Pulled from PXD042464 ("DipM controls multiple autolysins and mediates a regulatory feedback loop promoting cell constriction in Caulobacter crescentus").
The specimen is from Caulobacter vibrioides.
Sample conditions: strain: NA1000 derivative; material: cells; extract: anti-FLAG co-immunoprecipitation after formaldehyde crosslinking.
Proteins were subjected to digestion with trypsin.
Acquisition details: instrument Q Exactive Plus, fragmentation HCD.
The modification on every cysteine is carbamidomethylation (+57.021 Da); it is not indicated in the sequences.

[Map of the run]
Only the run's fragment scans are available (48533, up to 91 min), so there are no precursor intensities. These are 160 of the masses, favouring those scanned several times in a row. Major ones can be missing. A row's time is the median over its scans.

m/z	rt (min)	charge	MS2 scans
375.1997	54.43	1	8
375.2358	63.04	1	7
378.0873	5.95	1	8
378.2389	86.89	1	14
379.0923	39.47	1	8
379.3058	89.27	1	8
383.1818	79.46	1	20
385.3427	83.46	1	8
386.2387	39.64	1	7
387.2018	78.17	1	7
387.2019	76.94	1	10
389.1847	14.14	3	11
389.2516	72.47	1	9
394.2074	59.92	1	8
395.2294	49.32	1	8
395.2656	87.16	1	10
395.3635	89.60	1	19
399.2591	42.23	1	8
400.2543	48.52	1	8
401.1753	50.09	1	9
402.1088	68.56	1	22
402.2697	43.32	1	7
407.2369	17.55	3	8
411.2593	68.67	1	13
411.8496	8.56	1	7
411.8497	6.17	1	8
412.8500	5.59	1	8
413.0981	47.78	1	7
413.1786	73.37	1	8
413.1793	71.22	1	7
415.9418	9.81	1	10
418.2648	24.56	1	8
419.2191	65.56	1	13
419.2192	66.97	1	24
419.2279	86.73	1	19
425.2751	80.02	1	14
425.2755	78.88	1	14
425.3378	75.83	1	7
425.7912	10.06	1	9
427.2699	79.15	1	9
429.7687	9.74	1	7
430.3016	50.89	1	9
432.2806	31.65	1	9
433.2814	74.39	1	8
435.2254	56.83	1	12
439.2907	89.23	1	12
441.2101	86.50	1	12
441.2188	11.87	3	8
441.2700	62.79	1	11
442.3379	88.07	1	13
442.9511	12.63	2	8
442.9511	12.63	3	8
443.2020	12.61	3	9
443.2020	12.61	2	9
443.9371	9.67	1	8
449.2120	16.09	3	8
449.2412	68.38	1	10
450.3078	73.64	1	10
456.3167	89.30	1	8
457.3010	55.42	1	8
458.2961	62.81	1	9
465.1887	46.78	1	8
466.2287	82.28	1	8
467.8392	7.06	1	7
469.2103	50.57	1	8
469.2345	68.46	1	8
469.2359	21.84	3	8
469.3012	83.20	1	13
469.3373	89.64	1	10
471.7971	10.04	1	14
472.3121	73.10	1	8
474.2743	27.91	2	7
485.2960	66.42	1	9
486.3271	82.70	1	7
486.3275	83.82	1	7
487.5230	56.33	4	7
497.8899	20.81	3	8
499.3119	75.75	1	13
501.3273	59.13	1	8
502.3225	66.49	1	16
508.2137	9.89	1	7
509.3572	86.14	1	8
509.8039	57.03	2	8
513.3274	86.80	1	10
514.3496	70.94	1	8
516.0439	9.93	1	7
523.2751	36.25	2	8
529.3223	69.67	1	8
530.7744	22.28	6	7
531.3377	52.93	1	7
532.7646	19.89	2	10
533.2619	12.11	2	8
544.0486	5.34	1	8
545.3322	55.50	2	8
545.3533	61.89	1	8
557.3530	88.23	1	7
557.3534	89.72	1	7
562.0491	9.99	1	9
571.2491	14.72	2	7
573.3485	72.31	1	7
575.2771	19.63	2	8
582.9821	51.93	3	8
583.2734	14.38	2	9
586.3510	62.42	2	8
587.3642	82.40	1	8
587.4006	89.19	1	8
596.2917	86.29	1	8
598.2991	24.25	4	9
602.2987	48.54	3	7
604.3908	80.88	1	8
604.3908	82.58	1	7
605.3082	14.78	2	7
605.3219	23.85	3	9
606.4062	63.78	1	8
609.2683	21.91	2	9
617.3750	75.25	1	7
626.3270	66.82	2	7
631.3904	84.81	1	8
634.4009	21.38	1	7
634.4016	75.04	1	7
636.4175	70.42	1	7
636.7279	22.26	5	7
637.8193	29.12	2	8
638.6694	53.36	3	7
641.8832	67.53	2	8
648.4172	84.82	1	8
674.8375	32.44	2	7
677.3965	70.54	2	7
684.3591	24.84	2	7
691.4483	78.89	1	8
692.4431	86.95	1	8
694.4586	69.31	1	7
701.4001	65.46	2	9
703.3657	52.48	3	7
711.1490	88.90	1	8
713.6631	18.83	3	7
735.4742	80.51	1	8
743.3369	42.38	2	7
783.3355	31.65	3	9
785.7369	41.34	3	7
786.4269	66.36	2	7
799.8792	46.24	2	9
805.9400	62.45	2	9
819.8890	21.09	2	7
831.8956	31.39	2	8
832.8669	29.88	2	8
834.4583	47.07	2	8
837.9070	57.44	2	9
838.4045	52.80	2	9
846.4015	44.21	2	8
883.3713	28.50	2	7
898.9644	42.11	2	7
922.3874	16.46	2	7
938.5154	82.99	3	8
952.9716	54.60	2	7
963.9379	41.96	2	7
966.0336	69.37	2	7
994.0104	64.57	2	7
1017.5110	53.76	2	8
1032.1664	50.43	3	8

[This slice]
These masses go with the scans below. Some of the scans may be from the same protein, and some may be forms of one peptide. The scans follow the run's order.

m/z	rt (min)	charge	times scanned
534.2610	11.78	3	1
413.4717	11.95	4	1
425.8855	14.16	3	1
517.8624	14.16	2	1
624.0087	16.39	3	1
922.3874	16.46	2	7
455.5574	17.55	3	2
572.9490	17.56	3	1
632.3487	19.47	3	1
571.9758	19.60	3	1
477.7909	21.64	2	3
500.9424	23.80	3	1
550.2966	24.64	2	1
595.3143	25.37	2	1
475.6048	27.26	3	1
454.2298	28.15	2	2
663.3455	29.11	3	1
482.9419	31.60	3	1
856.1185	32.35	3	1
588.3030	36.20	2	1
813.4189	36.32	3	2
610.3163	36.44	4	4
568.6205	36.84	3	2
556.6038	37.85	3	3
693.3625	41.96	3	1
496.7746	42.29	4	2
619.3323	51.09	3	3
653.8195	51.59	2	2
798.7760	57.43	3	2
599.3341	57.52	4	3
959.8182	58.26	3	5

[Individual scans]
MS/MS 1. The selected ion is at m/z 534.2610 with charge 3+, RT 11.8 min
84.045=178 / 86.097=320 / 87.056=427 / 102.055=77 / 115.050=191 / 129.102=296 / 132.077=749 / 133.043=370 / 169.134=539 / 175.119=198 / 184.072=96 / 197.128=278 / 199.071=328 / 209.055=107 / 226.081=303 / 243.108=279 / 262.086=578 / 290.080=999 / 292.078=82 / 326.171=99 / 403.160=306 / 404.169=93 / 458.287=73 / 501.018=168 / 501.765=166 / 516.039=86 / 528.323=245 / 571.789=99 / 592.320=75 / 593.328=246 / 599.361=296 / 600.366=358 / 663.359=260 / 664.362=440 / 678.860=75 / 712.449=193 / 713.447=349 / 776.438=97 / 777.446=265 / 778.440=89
Marked peaks: no ion series assigned
Suggested sequence: none found

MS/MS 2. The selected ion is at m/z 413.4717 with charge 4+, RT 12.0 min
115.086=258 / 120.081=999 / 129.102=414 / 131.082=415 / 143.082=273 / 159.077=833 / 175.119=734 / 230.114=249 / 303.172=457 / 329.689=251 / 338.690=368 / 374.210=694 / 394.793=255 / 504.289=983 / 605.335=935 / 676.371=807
Marked peaks:
mz,ion
175.12,y1+
504.29,y5+
605.34,y6+
303.17,y6++
676.37,y7+
338.69,y7++
374.21,y8++
329.69,y7-H2O++
115.09,int AA-CO
131.08,int SA-CO
143.08,int AA
159.08,int SA
230.11,int ASA
120.08,immonium F
Suggested sequence: FRVQGSASAAATGGSKR
Estimated confidence: 0.90
From: Methyl-accepting chemotaxis protein (CCNA_00348, A0A0H3C535)

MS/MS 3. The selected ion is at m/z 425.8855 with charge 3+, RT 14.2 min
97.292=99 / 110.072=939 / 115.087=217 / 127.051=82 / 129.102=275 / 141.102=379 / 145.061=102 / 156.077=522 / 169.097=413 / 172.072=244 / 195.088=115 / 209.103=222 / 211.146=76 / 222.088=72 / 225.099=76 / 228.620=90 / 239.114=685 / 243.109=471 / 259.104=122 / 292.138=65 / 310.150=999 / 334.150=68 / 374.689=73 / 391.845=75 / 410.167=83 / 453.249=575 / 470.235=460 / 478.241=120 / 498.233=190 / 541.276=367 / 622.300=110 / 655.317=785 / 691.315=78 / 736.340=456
Marked peaks:
mz,ion
156.08,y1+
243.11,y2+
453.25,y4+
470.24,b4+
541.28,b5+
655.32,b6+
225.10,y2-H2O+
141.10,int PA-CO
169.10,int PA
211.15,int PL
110.07,immonium H
Suggested sequence: RTPDANPAPLSH
Estimated confidence: 0.99
From: ABC transporter ATP-binding protein (CCNA_02173, A0A0H3C9Q6)

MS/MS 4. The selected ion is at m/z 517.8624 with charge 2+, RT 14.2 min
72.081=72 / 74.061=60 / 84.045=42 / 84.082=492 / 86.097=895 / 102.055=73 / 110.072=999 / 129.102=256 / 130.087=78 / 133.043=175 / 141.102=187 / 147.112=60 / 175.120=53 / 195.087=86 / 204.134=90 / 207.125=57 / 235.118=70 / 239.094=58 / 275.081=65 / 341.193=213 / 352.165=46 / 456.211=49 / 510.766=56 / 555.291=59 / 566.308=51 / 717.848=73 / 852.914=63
Marked peaks: no ion series assigned
Suggested sequence: not identified

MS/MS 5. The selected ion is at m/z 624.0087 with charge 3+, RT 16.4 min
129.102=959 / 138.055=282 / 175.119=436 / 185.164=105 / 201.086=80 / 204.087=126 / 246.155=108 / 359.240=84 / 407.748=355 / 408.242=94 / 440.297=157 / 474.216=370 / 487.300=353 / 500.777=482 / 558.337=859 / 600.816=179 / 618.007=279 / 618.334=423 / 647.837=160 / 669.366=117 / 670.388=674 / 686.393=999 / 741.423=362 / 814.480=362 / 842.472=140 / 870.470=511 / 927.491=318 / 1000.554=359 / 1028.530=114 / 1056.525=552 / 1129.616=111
Marked peaks:
mz,ion
175.12,y1+
246.16,y2+
359.24,y3+
487.30,y4+
558.34,y5+
686.39,y6+
814.48,y7+
407.75,y7++
1000.55,y9+
500.78,y9++
1129.62,y10+
600.82,y11++
440.30,b4+
670.39,b6+
741.42,b7+
870.47,b8+
927.49,b9+
1056.53,b10+
669.37,y6-NH3+
647.84,b12-H2O++
842.47,a8+
1028.53,a10+
618.01,p-H2O+++
618.33,p-NH3+++
201.09,int EA
Suggested sequence: RAVITEAEGEKQAQIAR
Estimated confidence: 0.99
From: Protein QmcA (CCNA_03485, A0A0H3CDE5)

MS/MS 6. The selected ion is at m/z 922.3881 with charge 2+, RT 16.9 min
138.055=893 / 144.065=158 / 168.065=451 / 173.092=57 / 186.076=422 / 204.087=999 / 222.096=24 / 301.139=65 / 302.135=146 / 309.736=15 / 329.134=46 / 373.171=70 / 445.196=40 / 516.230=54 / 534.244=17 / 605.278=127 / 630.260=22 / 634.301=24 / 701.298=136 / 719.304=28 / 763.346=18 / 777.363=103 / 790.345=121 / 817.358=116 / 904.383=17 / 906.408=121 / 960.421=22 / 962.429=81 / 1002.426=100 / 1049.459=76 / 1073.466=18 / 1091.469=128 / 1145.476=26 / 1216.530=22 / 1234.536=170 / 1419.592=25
Marked peaks: no ion series assigned
Suggested sequence: unassigned

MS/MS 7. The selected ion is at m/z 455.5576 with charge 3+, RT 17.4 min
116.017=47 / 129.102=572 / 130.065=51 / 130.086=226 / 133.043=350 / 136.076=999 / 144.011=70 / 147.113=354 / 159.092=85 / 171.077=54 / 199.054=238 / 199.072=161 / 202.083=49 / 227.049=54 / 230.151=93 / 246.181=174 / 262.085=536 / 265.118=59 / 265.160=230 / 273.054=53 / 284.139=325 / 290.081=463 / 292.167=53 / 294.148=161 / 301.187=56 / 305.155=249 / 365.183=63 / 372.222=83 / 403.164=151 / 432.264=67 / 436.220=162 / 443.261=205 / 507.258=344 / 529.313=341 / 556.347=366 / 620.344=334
Marked peaks:
mz,ion
147.11,y1+
246.18,y2+
432.26,y3+
529.31,y4+
265.16,y4++
292.17,b2+
129.10,y1-H2O+
130.09,y1-NH3+
136.08,immonium Y
159.09,immonium W
Suggested sequence: YKNSNDNPWVK
Estimated confidence: 0.99
From: Cytochrome c1 (CCNA_00507, A0A0H3C704)
Likely interfering peptide: CELAAAM[Oxidation]K/2 at m/z 455.21, with b2+ 290.08, y2+ 294.15, y3+ 365.18, b3+ 403.16, y4+ 436.22, y5+ 507.26, y6+ 620.34

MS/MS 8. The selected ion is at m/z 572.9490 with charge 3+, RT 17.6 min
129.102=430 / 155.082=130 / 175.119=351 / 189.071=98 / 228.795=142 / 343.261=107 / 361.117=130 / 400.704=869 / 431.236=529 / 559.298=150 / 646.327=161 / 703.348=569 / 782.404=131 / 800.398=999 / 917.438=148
Marked peaks:
mz,ion
175.12,y1+
431.24,y4+
559.30,y5+
646.33,y6+
703.35,y7+
800.40,y8+
400.70,y8++
189.07,b2+
361.12,b4+
917.44,b9+
155.08,int PG
Suggested sequence: MGGDLKSVEPGSQGAQR
Estimated confidence: 0.99
From: Fumarylacetoacetate hydrolase family protein (xylX, A0A0H3C4T2)

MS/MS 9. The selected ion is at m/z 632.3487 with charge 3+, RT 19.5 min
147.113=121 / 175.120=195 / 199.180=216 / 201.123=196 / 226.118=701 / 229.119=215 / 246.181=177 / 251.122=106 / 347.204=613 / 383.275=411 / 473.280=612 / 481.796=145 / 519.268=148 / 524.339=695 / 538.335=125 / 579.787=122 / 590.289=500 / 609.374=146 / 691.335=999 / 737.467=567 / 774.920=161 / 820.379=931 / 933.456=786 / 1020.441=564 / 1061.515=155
Marked peaks:
mz,ion
175.12,y1+
347.20,y3+
590.29,y6+
691.34,y7+
820.38,y8+
933.46,y9+
1061.52,y10+
579.79,y11++
383.28,b3+
609.37,b5+
737.47,b6+
481.80,b8++
538.34,b9++
774.92,b14++
473.28,b8-NH3++
199.18,a2+
226.12,int PQ
Suggested sequence: LIRPEKPQIETGADATR
Estimated confidence: 0.99
From: DNA-directed RNA polymerase subunit alpha (rpoA, B8H4F8)

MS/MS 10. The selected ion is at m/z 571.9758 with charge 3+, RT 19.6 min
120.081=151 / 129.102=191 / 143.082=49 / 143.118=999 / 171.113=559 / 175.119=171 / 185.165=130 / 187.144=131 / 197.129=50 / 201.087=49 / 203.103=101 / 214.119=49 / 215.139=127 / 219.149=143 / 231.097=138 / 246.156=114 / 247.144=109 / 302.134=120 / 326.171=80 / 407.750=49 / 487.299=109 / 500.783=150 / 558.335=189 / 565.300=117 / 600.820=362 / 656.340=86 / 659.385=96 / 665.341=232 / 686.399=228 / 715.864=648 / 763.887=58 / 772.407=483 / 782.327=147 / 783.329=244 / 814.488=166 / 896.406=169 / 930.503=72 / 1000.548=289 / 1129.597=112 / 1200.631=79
Relative to scan 5, the neutral mass is about 156.10 Da lighter. Recurring here: scan 5's y5+, y6+, y7+, y7++, y9+, y9++, y10+ and y11++.
Marked peaks:
mz,ion
175.12,y1+
246.16,y2+
487.30,y4+
558.34,y5+
686.40,y6+
814.49,y7+
407.75,y7++
1000.55,y9+
500.78,y9++
1129.60,y10+
565.30,y10++
1200.63,y11+
600.82,y11++
665.34,y12++
715.86,y13++
772.41,y14++
171.11,b2+
656.34,y12-H2O++
763.89,y14-NH3++
143.12,a2+
187.14,int IT-CO
197.13,int IT-H2O
201.09,int EA
203.10,int TE-CO
215.14,int IT
231.10,int TE
302.13,int TEA
Suggested sequence: AVITEAEGEKQAQIAR
Estimated confidence: 0.99
From: Protein QmcA (CCNA_03485, A0A0H3CDE5)

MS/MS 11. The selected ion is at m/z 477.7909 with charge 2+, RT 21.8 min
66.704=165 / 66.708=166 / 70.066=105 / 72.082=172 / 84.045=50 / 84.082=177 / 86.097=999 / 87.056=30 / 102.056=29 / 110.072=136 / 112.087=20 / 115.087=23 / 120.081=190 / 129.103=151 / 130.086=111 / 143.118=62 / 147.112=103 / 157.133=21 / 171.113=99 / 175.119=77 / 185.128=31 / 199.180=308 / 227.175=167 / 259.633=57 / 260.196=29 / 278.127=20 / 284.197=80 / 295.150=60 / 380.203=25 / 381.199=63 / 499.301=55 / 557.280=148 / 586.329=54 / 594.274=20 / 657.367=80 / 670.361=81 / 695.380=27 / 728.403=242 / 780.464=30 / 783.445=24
Marked peaks:
mz,ion
175.12,y1+
499.30,y4+
586.33,y5+
657.37,y6+
728.40,y7+
227.18,b2+
780.46,b8+
199.18,a2+
157.13,int LA-CO
185.13,int LA
70.07,immonium P
72.08,immonium V
84.05,immonium Q-NH3
86.10,immonium L/I
112.09,immonium R-NH3
Suggested sequence: LLAASPVQR
Estimated confidence: 0.99
From: M23 family peptidoglycan-specific endopeptidase LdpA (ldpA, A0A0H3C7T9)

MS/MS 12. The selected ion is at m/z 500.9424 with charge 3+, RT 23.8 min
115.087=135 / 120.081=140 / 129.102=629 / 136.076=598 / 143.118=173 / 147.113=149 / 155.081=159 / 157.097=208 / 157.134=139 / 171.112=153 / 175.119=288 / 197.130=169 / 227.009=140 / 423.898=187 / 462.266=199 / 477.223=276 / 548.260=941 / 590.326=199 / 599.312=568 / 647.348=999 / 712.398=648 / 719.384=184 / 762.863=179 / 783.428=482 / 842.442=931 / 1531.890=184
Marked peaks:
mz,ion
175.12,y1+
462.27,y4+
590.33,y6+
647.35,y7+
599.31,b5+
712.40,b6+
783.43,b7+
Suggested sequence: ERLEAIAAGGATVSR
Estimated confidence: 0.99
From: Nicotinate-nucleotide--dimethylbenzimidazole phosphoribosyltransferase (CCNA_01367, A0A0H3C745)

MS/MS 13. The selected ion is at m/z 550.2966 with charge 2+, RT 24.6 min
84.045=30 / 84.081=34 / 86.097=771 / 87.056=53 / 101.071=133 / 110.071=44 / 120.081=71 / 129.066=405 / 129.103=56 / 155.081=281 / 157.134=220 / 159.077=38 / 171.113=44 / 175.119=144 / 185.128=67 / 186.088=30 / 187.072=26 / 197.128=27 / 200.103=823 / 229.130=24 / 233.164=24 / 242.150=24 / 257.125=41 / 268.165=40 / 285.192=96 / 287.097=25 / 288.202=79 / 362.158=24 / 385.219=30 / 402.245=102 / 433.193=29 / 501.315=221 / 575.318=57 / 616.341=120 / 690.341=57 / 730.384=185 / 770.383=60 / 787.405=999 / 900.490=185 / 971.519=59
Marked peaks:
mz,ion
175.12,y1+
288.20,y2+
402.25,y3+
501.32,y4+
616.34,y5+
730.38,y6+
787.41,y7+
900.49,y8+
971.52,y9+
129.07,b2+
200.10,b3+
385.22,y3-NH3+
770.38,y7-NH3+
101.07,a2+
157.13,int AL-CO
171.11,int LG
185.13,int AL
242.15,int ALG
287.10,int GND
86.10,immonium L/I
87.06,immonium N
Suggested sequence: GAALGNDVNLR
Estimated confidence: 0.99
From: Fumarylacetoacetate hydrolase family protein (xylX, A0A0H3C4T2)
Likely interfering peptide: SHHALGANSFIEDKDTGELR/4 at m/z 550.02, with b3+ 362.16, b4+ 433.19, y5+ 575.32, y6+ 690.34

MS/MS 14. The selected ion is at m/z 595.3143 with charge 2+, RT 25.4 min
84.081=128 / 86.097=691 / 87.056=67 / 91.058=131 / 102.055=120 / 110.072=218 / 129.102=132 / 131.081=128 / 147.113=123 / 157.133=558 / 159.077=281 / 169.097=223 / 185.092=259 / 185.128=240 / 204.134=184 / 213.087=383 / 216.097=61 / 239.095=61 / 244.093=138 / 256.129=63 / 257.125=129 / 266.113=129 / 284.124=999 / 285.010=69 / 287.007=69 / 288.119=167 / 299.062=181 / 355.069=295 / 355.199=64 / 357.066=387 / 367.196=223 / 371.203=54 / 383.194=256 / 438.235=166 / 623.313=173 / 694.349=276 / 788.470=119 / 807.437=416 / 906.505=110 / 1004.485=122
Marked peaks:
mz,ion
147.11,y1+
204.13,y2+
367.20,y3+
438.24,y4+
623.31,y6+
694.35,y7+
807.44,y8+
906.51,y9+
213.09,b2+
284.12,b3+
383.19,b4+
129.10,y1-H2O+
266.11,b3-H2O+
185.09,a2+
256.13,a3+
355.20,a4+
157.13,int LA-CO
169.10,int PA
185.13,int LA
257.13,int AGQ
84.08,immonium K-NH3
86.10,immonium L/I
Suggested sequence: DPAVLAGQAYGK
Estimated confidence: 0.99
From: Fumarylacetoacetate hydrolase family protein (xylX, A0A0H3C4T2)

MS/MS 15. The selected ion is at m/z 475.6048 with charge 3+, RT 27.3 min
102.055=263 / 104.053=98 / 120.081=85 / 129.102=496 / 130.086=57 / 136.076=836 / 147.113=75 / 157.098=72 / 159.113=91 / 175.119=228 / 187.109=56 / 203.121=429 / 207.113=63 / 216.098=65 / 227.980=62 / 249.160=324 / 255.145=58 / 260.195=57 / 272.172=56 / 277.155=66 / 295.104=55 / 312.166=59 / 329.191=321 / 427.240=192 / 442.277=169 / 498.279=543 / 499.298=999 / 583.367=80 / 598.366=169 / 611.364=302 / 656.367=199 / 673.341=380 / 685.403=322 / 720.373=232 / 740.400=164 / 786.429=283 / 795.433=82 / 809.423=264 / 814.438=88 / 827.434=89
Marked peaks:
mz,ion
175.12,y1+
272.17,y2+
329.19,y3+
442.28,y4+
499.30,y5+
598.37,y6+
685.40,y7+
814.44,y8+
427.24,b4+
498.28,b5+
611.36,b6+
740.40,b7+
827.43,b8+
255.15,y2-NH3+
312.17,y3-NH3+
809.42,b8-H2O+
583.37,a6+
129.10,int VG-CO
157.10,int VG
159.11,int SV-CO
187.11,int SV
102.06,immonium E
Suggested sequence: RAQAALESVGLGPR
Estimated confidence: 0.99
From: ABC transporter ATP-binding protein (CCNA_02173, A0A0H3C9Q6)

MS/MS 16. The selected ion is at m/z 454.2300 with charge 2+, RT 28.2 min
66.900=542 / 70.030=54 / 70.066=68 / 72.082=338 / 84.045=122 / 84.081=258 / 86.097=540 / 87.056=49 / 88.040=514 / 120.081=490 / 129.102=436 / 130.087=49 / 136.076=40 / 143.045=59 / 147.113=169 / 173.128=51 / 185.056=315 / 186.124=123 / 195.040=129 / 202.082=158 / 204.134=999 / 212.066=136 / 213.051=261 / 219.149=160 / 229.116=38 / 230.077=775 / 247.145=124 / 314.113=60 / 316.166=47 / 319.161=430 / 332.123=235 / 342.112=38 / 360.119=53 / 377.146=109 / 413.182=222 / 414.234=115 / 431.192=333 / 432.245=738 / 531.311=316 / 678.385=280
Marked peaks:
mz,ion
147.11,y1+
204.13,y2+
319.16,y3+
432.25,y4+
531.31,y5+
678.39,y6+
230.08,b2+
377.15,b3+
129.10,y1-H2O+
130.09,y1-NH3+
186.12,y2-H2O+
414.23,y4-H2O+
212.07,b2-H2O+
213.05,b2-NH3+
360.12,b3-NH3+
88.04,a1+
202.08,a2+
219.15,int FV-CO
229.12,int LD
247.15,int FV
72.08,immonium V
84.08,immonium K-NH3
86.10,immonium L/I
87.06,immonium N
120.08,immonium F
Suggested sequence: DNFVLDGK
Estimated confidence: 0.99
From: Fumarylacetoacetate hydrolase family protein (xylX, A0A0H3C4T2)

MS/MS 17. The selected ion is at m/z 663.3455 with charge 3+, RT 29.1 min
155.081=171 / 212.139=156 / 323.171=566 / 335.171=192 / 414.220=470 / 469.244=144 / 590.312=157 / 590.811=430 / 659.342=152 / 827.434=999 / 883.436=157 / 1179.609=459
Marked peaks:
mz,ion
659.34,y6+
827.43,y8+
414.22,y8++
1179.61,y12+
590.31,y12++
469.24,b5-H2O+
155.08,int PG
323.17,int PPQ
Suggested sequence: QLASSPPQPGPTPALEQGGR
Estimated confidence: 0.60
From: Nicotinate-nucleotide--dimethylbenzimidazole phosphoribosyltransferase (CCNA_01367, A0A0H3C745), if the peptide is right

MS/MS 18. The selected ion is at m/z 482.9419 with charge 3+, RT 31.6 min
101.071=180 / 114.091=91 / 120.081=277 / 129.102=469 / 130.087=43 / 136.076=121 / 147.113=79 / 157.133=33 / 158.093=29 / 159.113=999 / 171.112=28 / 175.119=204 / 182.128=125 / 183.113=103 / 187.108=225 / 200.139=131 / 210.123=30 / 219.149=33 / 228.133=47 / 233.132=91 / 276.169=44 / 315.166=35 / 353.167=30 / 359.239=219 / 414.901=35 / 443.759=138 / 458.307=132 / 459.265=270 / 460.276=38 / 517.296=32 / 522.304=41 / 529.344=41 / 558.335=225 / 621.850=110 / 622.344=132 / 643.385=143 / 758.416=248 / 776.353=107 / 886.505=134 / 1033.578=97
Marked peaks:
mz,ion
175.12,y1+
359.24,y3+
458.31,y4+
529.34,y5+
643.39,y6+
758.42,y7+
886.51,y8+
443.76,y8++
1033.58,y9+
517.30,y9++
187.11,b2+
315.17,b3+
158.09,y1-NH3+
621.85,y11-H2O++
622.34,y11-NH3++
159.11,a2+
171.11,int AV
200.14,int VQ-CO
228.13,int VQ
276.17,int FK
101.07,immonium Q
120.08,immonium F
Suggested sequence: SVQVFKDNAVALR
Estimated confidence: 0.99
From: Methyl-accepting chemotaxis protein (CCNA_00348, A0A0H3C535)

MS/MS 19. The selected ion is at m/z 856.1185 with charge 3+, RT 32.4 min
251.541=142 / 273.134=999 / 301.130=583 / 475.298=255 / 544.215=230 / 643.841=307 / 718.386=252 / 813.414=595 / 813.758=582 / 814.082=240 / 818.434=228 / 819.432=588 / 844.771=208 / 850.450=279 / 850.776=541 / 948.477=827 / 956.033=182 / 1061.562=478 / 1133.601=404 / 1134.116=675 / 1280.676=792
Marked peaks:
mz,ion
475.30,y4+
718.39,y7+
819.43,y8+
948.48,y9+
1061.56,y10+
643.84,y12++
1133.60,y20++
301.13,b2+
544.22,b4+
1280.68,b10+
273.13,a2+
850.45,p-NH3+++
Suggested sequence: NWNELIRPEKPQIETGADATRK
Estimated confidence: 0.90
From: DNA-directed RNA polymerase subunit alpha (rpoA, B8H4F8)

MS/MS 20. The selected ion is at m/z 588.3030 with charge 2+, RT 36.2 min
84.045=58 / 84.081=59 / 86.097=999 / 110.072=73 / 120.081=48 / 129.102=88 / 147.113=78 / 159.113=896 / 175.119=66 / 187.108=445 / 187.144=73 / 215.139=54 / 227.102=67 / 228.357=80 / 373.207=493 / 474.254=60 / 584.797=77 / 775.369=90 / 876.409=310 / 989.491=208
Marked peaks: no ion series assigned
Suggested sequence: no reliable match

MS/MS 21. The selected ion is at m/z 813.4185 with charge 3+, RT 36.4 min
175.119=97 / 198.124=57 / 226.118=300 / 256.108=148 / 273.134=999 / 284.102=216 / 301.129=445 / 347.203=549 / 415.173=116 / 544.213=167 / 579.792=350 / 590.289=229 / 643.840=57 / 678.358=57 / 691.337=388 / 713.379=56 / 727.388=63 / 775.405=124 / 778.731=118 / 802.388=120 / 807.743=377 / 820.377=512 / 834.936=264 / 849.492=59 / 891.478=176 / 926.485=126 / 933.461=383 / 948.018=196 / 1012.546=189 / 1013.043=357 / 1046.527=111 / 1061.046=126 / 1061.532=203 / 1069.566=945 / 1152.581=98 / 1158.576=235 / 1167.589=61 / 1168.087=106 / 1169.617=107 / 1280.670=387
Against scan 19, this peptide measures about 128.10 Da lighter. The peaks in common include that scan's b2+, b4+ and b10+. Moved by the same mass: scan 19's y4+ to 347.20 (y3+ here), y7+ to 590.29 (y6+ here), y8+ to 691.34 (y7+ here), y9+ to 820.38 (y8+ here), y10+ to 933.46 (y9+ here).
Marked peaks:
mz,ion
175.12,y1+
347.20,y3+
590.29,y6+
691.34,y7+
820.38,y8+
933.46,y9+
1061.53,y10+
1158.58,y11+
579.79,y11++
643.84,y12++
834.94,y15++
891.48,y16++
948.02,y17++
1012.55,y18++
1069.57,y19++
713.38,y19+++
775.41,y20+++
301.13,b2+
415.17,b3+
544.21,b4+
926.49,b7+
1152.58,b9+
1280.67,b10+
1046.53,b18++
1061.05,y19-NH3++
284.10,b2-NH3+
273.13,a2+
807.74,p-NH3+++
198.12,int PQ-CO
226.12,int PQ
1013.04,y18++ isotope
Suggested sequence: NWNELIRPEKPQIETGADATR
Estimated confidence: 0.99
From: DNA-directed RNA polymerase subunit alpha (rpoA, B8H4F8)

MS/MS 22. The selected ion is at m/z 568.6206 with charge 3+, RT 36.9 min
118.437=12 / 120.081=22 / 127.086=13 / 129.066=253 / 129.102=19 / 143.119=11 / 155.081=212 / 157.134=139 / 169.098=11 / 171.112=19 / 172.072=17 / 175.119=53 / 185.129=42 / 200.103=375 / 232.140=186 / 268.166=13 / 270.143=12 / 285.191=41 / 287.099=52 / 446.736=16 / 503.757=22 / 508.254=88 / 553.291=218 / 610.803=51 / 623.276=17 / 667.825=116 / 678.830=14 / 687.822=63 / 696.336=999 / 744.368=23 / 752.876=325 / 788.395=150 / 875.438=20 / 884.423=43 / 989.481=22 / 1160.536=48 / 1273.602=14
Against scan 13, the neutral mass is about 604.26 Da heavier. Recurring here: scan 13's b2+, b3+ and y1+.
Marked peaks:
mz,ion
175.12,y1+
232.14,y2+
508.25,y4+
623.28,y5+
446.74,y7++
503.76,y8++
553.29,y9++
610.80,y10++
667.83,y11++
696.34,y12++
752.88,y13++
788.40,y14++
129.07,b2+
200.10,b3+
875.44,y7-NH3+
989.48,y8-NH3+
687.82,y12-NH3++
744.37,y13-NH3++
143.12,int LG-CO
157.13,int AL-CO
171.11,int LG
172.07,int GN
185.13,int AL
287.10,int GND
120.08,immonium F
Suggested sequence: GAALGNDVNLRDFEGR
Estimated confidence: 0.99
From: Fumarylacetoacetate hydrolase family protein (xylX, A0A0H3C4T2)

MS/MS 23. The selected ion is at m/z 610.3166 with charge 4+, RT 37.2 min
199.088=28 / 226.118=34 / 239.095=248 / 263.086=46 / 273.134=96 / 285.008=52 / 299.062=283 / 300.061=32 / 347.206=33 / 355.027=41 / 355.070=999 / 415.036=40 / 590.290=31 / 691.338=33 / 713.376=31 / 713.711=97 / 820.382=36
Same neutral mass as scan 21, at another charge. The peaks in common include scan 21's y3+, y6+, y7+, y8+ and y19+++.
Marked peaks:
mz,ion
347.21,y3+
590.29,y6+
691.34,y7+
820.38,y8+
713.38,y19+++
273.13,a2+
Suggested sequence: NWNELIRPEKPQIETGADATR
Estimated confidence: 0.90
From: DNA-directed RNA polymerase subunit alpha (rpoA, B8H4F8)

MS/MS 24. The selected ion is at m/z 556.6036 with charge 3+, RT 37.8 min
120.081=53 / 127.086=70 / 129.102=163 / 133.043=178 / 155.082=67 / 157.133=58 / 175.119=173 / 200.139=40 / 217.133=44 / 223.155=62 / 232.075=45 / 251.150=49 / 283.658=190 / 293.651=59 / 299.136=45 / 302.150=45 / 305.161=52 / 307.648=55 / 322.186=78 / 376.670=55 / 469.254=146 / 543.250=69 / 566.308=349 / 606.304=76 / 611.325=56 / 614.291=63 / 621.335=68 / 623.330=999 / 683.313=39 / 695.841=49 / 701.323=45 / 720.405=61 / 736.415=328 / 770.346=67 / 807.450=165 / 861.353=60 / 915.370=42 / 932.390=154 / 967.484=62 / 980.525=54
Marked peaks:
mz,ion
175.12,y1+
322.19,y2+
469.25,y3+
566.31,y4+
283.66,y4++
623.33,y5+
736.42,y6+
807.45,y7+
967.48,y8+
200.14,b2+
543.25,b5+
614.29,b6+
307.65,b6++
701.32,b7+
861.35,b8+
932.39,b9+
305.16,y2-NH3+
606.30,y5-NH3+
299.14,b6-NH3++
683.31,b7-H2O+
915.37,b9-NH3+
127.09,int GP-CO
155.08,int GP
232.08,int CA
302.15,int GPF
120.08,immonium F
133.04,immonium C(cam)
Suggested sequence: AKDNNASCAIGPFFR
Estimated confidence: 0.99
From: Fumarylacetoacetate hydrolase family protein (xylX, A0A0H3C4T2)

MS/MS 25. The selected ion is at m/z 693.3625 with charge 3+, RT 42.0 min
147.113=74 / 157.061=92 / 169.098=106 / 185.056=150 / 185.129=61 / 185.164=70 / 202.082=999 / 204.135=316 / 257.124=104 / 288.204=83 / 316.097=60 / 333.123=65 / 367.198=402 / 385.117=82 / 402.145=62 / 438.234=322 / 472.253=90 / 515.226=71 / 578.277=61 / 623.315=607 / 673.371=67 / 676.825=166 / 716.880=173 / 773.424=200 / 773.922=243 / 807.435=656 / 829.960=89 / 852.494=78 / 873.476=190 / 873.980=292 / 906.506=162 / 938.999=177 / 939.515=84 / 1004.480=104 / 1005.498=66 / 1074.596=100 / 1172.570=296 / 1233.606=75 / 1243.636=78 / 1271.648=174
Relative to scan 14, the neutral mass is about 888.45 Da heavier. Recurring here: scan 14's y1+, y2+, y3+, y4+, y6+, y8+ and y9+. Moved by the same mass: scan 14's b3+ to 1172.57 (b11+ here), b4+ to 1271.65 (b12+ here).
Marked peaks:
mz,ion
147.11,y1+
204.14,y2+
367.20,y3+
438.23,y4+
623.32,y6+
807.44,y8+
906.51,y9+
1074.60,y11+
673.37,y13++
716.88,y14++
773.42,y15++
829.96,y16++
873.48,y17++
939.00,y18++
202.08,b2+
333.12,b3+
1004.48,b9+
1172.57,b11+
1271.65,b12+
185.06,b2-NH3+
316.10,b3-NH3+
402.15,b4-H2O+
515.23,b5-H2O+
578.28,b11-NH3++
169.10,int PA
185.13,int LA
257.12,int AGQ
472.25,int ISRD
773.92,y15++ isotope
873.98,y17++ isotope
Suggested sequence: SNMSLISRDPAVLAGQAYGK
Estimated confidence: 0.99
From: Fumarylacetoacetate hydrolase family protein (xylX, A0A0H3C4T2)

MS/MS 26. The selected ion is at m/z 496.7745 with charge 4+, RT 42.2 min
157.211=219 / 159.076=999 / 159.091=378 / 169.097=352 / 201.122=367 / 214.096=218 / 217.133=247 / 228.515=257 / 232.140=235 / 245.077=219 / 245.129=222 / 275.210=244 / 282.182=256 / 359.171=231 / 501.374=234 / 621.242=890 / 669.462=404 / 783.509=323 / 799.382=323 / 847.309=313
Marked peaks:
mz,ion
275.21,y2+
501.37,y4+
669.46,y6+
783.51,y7+
159.08,b2+
282.18,int PAL
359.17,int PFN
Suggested sequence: SADESKPELPFNPALLKK
Estimated confidence: 0.90
From: DNA-directed RNA polymerase subunit alpha (rpoA, B8H4F8)

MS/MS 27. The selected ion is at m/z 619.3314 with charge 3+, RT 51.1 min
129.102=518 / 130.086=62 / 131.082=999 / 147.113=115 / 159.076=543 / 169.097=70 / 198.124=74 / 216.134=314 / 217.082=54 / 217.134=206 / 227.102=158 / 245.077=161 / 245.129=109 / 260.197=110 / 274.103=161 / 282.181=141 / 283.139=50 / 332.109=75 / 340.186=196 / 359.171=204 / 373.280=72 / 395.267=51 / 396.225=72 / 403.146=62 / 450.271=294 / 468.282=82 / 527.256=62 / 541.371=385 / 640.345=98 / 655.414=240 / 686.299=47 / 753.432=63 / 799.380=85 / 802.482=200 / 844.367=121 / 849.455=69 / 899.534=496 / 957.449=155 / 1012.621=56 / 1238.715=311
Relative to scan 26, this peptide measures about 128.10 Da lighter. Recurring here: scan 26's b2+. Shifted by that mass: scan 26's y2+ to 147.11 (y1+ here), y4+ to 373.28 (y3+ here), y6+ to 541.37 (y5+ here), y7+ to 655.41 (y6+ here).
Marked peaks:
mz,ion
147.11,y1+
260.20,y2+
373.28,y3+
541.37,y5+
655.41,y6+
802.48,y7+
899.53,y8+
450.27,y8++
1012.62,y9+
1238.72,y11+
849.46,y15++
159.08,b2+
274.10,b3+
403.15,b4+
844.37,b8+
957.45,b9+
129.10,y1-H2O+
130.09,y1-NH3+
131.08,a2+
169.10,int PA
198.12,int SK-H2O
216.13,int SK
217.08,int ES
217.13,int PF-CO
227.10,int PE
245.08,int DE
245.13,int PF
282.18,int PAL
283.14,int NPA
332.11,int DES
340.19,int PEL
359.17,int PFN
395.27,int PALL
396.23,int NPAL
468.28,int KPEL
640.35,int PFNPAL
Suggested sequence: SADESKPELPFNPALLK
Estimated confidence: 0.99
From: DNA-directed RNA polymerase subunit alpha (rpoA, B8H4F8)

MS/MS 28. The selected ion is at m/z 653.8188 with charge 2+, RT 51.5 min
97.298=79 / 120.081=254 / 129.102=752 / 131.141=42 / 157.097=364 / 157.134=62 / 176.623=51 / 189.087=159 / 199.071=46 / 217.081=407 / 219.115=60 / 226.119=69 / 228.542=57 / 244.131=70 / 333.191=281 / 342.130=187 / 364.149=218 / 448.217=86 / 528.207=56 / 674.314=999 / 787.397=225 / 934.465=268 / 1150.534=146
Marked peaks:
mz,ion
333.19,y2+
448.22,y3+
674.31,y5+
787.40,y6+
934.47,y7+
1150.53,y9+
157.10,b2+
244.13,b3+
226.12,b3-H2O+
129.10,a2+
189.09,int SE-CO
199.07,int SE-H2O
217.08,int SE
342.13,int PED
364.15,int SEF
528.21,int PEDW
120.08,immonium F
Suggested sequence: GVSEFLPEDWK
Estimated confidence: 0.99
From: Fumarylacetoacetate hydrolase family protein (xylX, A0A0H3C4T2)

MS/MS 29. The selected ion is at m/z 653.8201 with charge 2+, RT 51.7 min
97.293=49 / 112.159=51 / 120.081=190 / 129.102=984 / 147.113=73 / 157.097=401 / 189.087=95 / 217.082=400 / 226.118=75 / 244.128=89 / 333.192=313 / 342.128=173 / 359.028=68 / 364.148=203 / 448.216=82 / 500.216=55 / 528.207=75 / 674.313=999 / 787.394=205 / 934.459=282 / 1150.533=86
Same precursor as scan 28 and at about the same time. Shared peaks include scan 28's b2+, b3+, y2+, y3+, y5+, y6+, y7+ and y9+.
Marked peaks:
mz,ion
147.11,y1+
333.19,y2+
448.22,y3+
674.31,y5+
787.39,y6+
934.46,y7+
1150.53,y9+
157.10,b2+
244.13,b3+
226.12,b3-H2O+
129.10,a2+
189.09,int SE-CO
217.08,int SE
342.13,int PED
364.15,int SEF
528.21,int PEDW
120.08,immonium F
Suggested sequence: GVSEFLPEDWK
Estimated confidence: 0.99
From: Fumarylacetoacetate hydrolase family protein (xylX, A0A0H3C4T2)

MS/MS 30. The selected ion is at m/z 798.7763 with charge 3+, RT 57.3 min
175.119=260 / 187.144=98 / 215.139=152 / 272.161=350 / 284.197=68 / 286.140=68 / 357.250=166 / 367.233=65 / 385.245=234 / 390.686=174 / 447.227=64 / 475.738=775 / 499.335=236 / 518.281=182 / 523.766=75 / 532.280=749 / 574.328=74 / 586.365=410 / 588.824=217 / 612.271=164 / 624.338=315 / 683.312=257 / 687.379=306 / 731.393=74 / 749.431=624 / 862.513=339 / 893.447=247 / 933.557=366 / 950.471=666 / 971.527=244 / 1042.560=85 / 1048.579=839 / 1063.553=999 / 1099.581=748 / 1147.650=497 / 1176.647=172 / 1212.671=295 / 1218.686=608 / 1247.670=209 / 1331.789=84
Marked peaks:
mz,ion
175.12,y1+
499.34,y4+
586.37,y5+
749.43,y6+
862.51,y7+
933.56,y8+
1048.58,y9+
1147.65,y10+
574.33,y10++
1218.69,y11+
612.27,b5+
683.31,b6+
390.69,b7++
893.45,b8+
447.23,b8++
950.47,b9+
475.74,b9++
1063.55,b10+
532.28,b10++
1176.65,b11+
588.82,b11++
1247.67,b12+
624.34,b12++
731.39,b14++
523.77,b10-NH3++
284.20,int IGL
286.14,int AVD
Suggested sequence: NRPEDAPIGLIAVDALYSPVKR
Estimated confidence: 0.99
From: DNA-directed RNA polymerase subunit alpha (rpoA, B8H4F8)

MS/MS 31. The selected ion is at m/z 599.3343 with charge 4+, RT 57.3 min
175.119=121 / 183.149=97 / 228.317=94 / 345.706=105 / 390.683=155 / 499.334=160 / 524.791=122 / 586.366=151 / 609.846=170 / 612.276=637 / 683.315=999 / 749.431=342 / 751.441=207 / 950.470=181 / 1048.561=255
The same neutral mass as scan 30, in a different charge state and at about the same time. The peaks in common include scan 30's b5+, b6+, b7++, b9+, y1+, y4+, y5+ and y6+.
Marked peaks:
mz,ion
175.12,y1+
499.33,y4+
586.37,y5+
749.43,y6+
524.79,y9++
609.85,y11++
751.44,y14++
612.28,b5+
683.32,b6+
390.68,b7++
950.47,b9+
Suggested sequence: NRPEDAPIGLIAVDALYSPVKR
Estimated confidence: 0.99
From: DNA-directed RNA polymerase subunit alpha (rpoA, B8H4F8)

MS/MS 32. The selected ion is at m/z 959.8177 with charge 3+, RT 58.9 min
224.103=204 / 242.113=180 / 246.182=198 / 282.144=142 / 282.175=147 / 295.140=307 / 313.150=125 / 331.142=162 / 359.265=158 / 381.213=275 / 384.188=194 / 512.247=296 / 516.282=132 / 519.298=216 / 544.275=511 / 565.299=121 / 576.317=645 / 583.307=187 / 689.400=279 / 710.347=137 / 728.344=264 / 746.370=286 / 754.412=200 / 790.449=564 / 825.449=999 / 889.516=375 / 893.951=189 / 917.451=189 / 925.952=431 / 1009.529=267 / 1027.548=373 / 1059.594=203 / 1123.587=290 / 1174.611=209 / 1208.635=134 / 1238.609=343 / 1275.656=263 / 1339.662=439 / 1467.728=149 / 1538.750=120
Marked peaks: no ion series assigned
Suggested sequence: no reliable match

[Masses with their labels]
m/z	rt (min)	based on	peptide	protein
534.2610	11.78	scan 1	unknown	-
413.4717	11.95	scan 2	FRVQGSASAAATGGSKR	Methyl-accepting chemotaxis protein (A0A0H3C535)
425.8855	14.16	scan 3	RTPDANPAPLSH	ABC transporter ATP-binding protein (A0A0H3C9Q6)
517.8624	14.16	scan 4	unknown	-
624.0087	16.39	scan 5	RAVITEAEGEKQAQIAR	Protein QmcA (A0A0H3CDE5)
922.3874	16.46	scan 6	unknown	-
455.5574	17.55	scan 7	YKNSNDNPWVK	Cytochrome c1 (A0A0H3C704)
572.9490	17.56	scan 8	MGGDLKSVEPGSQGAQR	xylX
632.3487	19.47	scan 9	LIRPEKPQIETGADATR	rpoA
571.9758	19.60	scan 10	AVITEAEGEKQAQIAR	Protein QmcA (A0A0H3CDE5)
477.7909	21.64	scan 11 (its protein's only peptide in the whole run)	LLAASPVQR	ldpA (rests on one peptide)
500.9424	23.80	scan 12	ERLEAIAAGGATVSR	Nicotinate-nucleotide--dimethylbenzimidazole phosphoribosyltransferase (A0A0H3C745)
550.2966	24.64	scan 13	GAALGNDVNLR	xylX
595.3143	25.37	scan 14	DPAVLAGQAYGK	xylX
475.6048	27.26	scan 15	RAQAALESVGLGPR	ABC transporter ATP-binding protein (A0A0H3C9Q6)
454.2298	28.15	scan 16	DNFVLDGK	xylX
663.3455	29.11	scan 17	QLASSPPQPGPTPALEQGGR (uncertain)	Nicotinate-nucleotide--dimethylbenzimidazole phosphoribosyltransferase (A0A0H3C745), if the peptide is right
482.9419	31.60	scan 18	SVQVFKDNAVALR	Methyl-accepting chemotaxis protein (A0A0H3C535)
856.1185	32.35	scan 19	NWNELIRPEKPQIETGADATRK	rpoA
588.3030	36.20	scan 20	unknown	-
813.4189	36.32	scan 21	NWNELIRPEKPQIETGADATR	rpoA
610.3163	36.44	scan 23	NWNELIRPEKPQIETGADATR	rpoA
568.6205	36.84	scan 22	GAALGNDVNLRDFEGR	xylX
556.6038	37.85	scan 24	AKDNNASCAIGPFFR	xylX
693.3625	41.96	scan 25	SNMSLISRDPAVLAGQAYGK	xylX
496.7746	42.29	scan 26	SADESKPELPFNPALLKK	rpoA
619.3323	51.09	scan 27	SADESKPELPFNPALLK	rpoA
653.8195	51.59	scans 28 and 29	GVSEFLPEDWK	xylX
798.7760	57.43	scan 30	NRPEDAPIGLIAVDALYSPVKR	rpoA
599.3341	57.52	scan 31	NRPEDAPIGLIAVDALYSPVKR	rpoA
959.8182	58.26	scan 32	unknown	-

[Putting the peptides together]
- Scans 2 and 18: 2 peptides of Methyl-accepting chemotaxis protein (CCNA_00348, A0A0H3C535). These scans cover residues 251-263 and 591-607 of its 667 residues.
- Scans 3 and 15: 2 peptides of ABC transporter ATP-binding protein (CCNA_02173, A0A0H3C9Q6). These scans cover residues 134-147 and 238-249 of its 249 residues.
- Scans 5 and 10: 2 peptides of Protein QmcA (CCNA_03485, A0A0H3CDE5). These scans cover residues 184-200 of its 324 residues.
- Scans 8, 13, 14, 16, 22, 24, 25, 28 and 29: 8 peptides of Fumarylacetoacetate hydrolase family protein (xylX, A0A0H3C4T2). These scans cover residues 2-12, 135-151, 219-234, 242-256 and 280-307 of its 384 residues.
- Scans 9, 19, 21, 23, 26, 27, 30 and 31: 6 peptides of DNA-directed RNA polymerase subunit alpha (rpoA, B8H4F8). These scans cover residues 5-26, 160-181 and 240-257 of its 338 residues.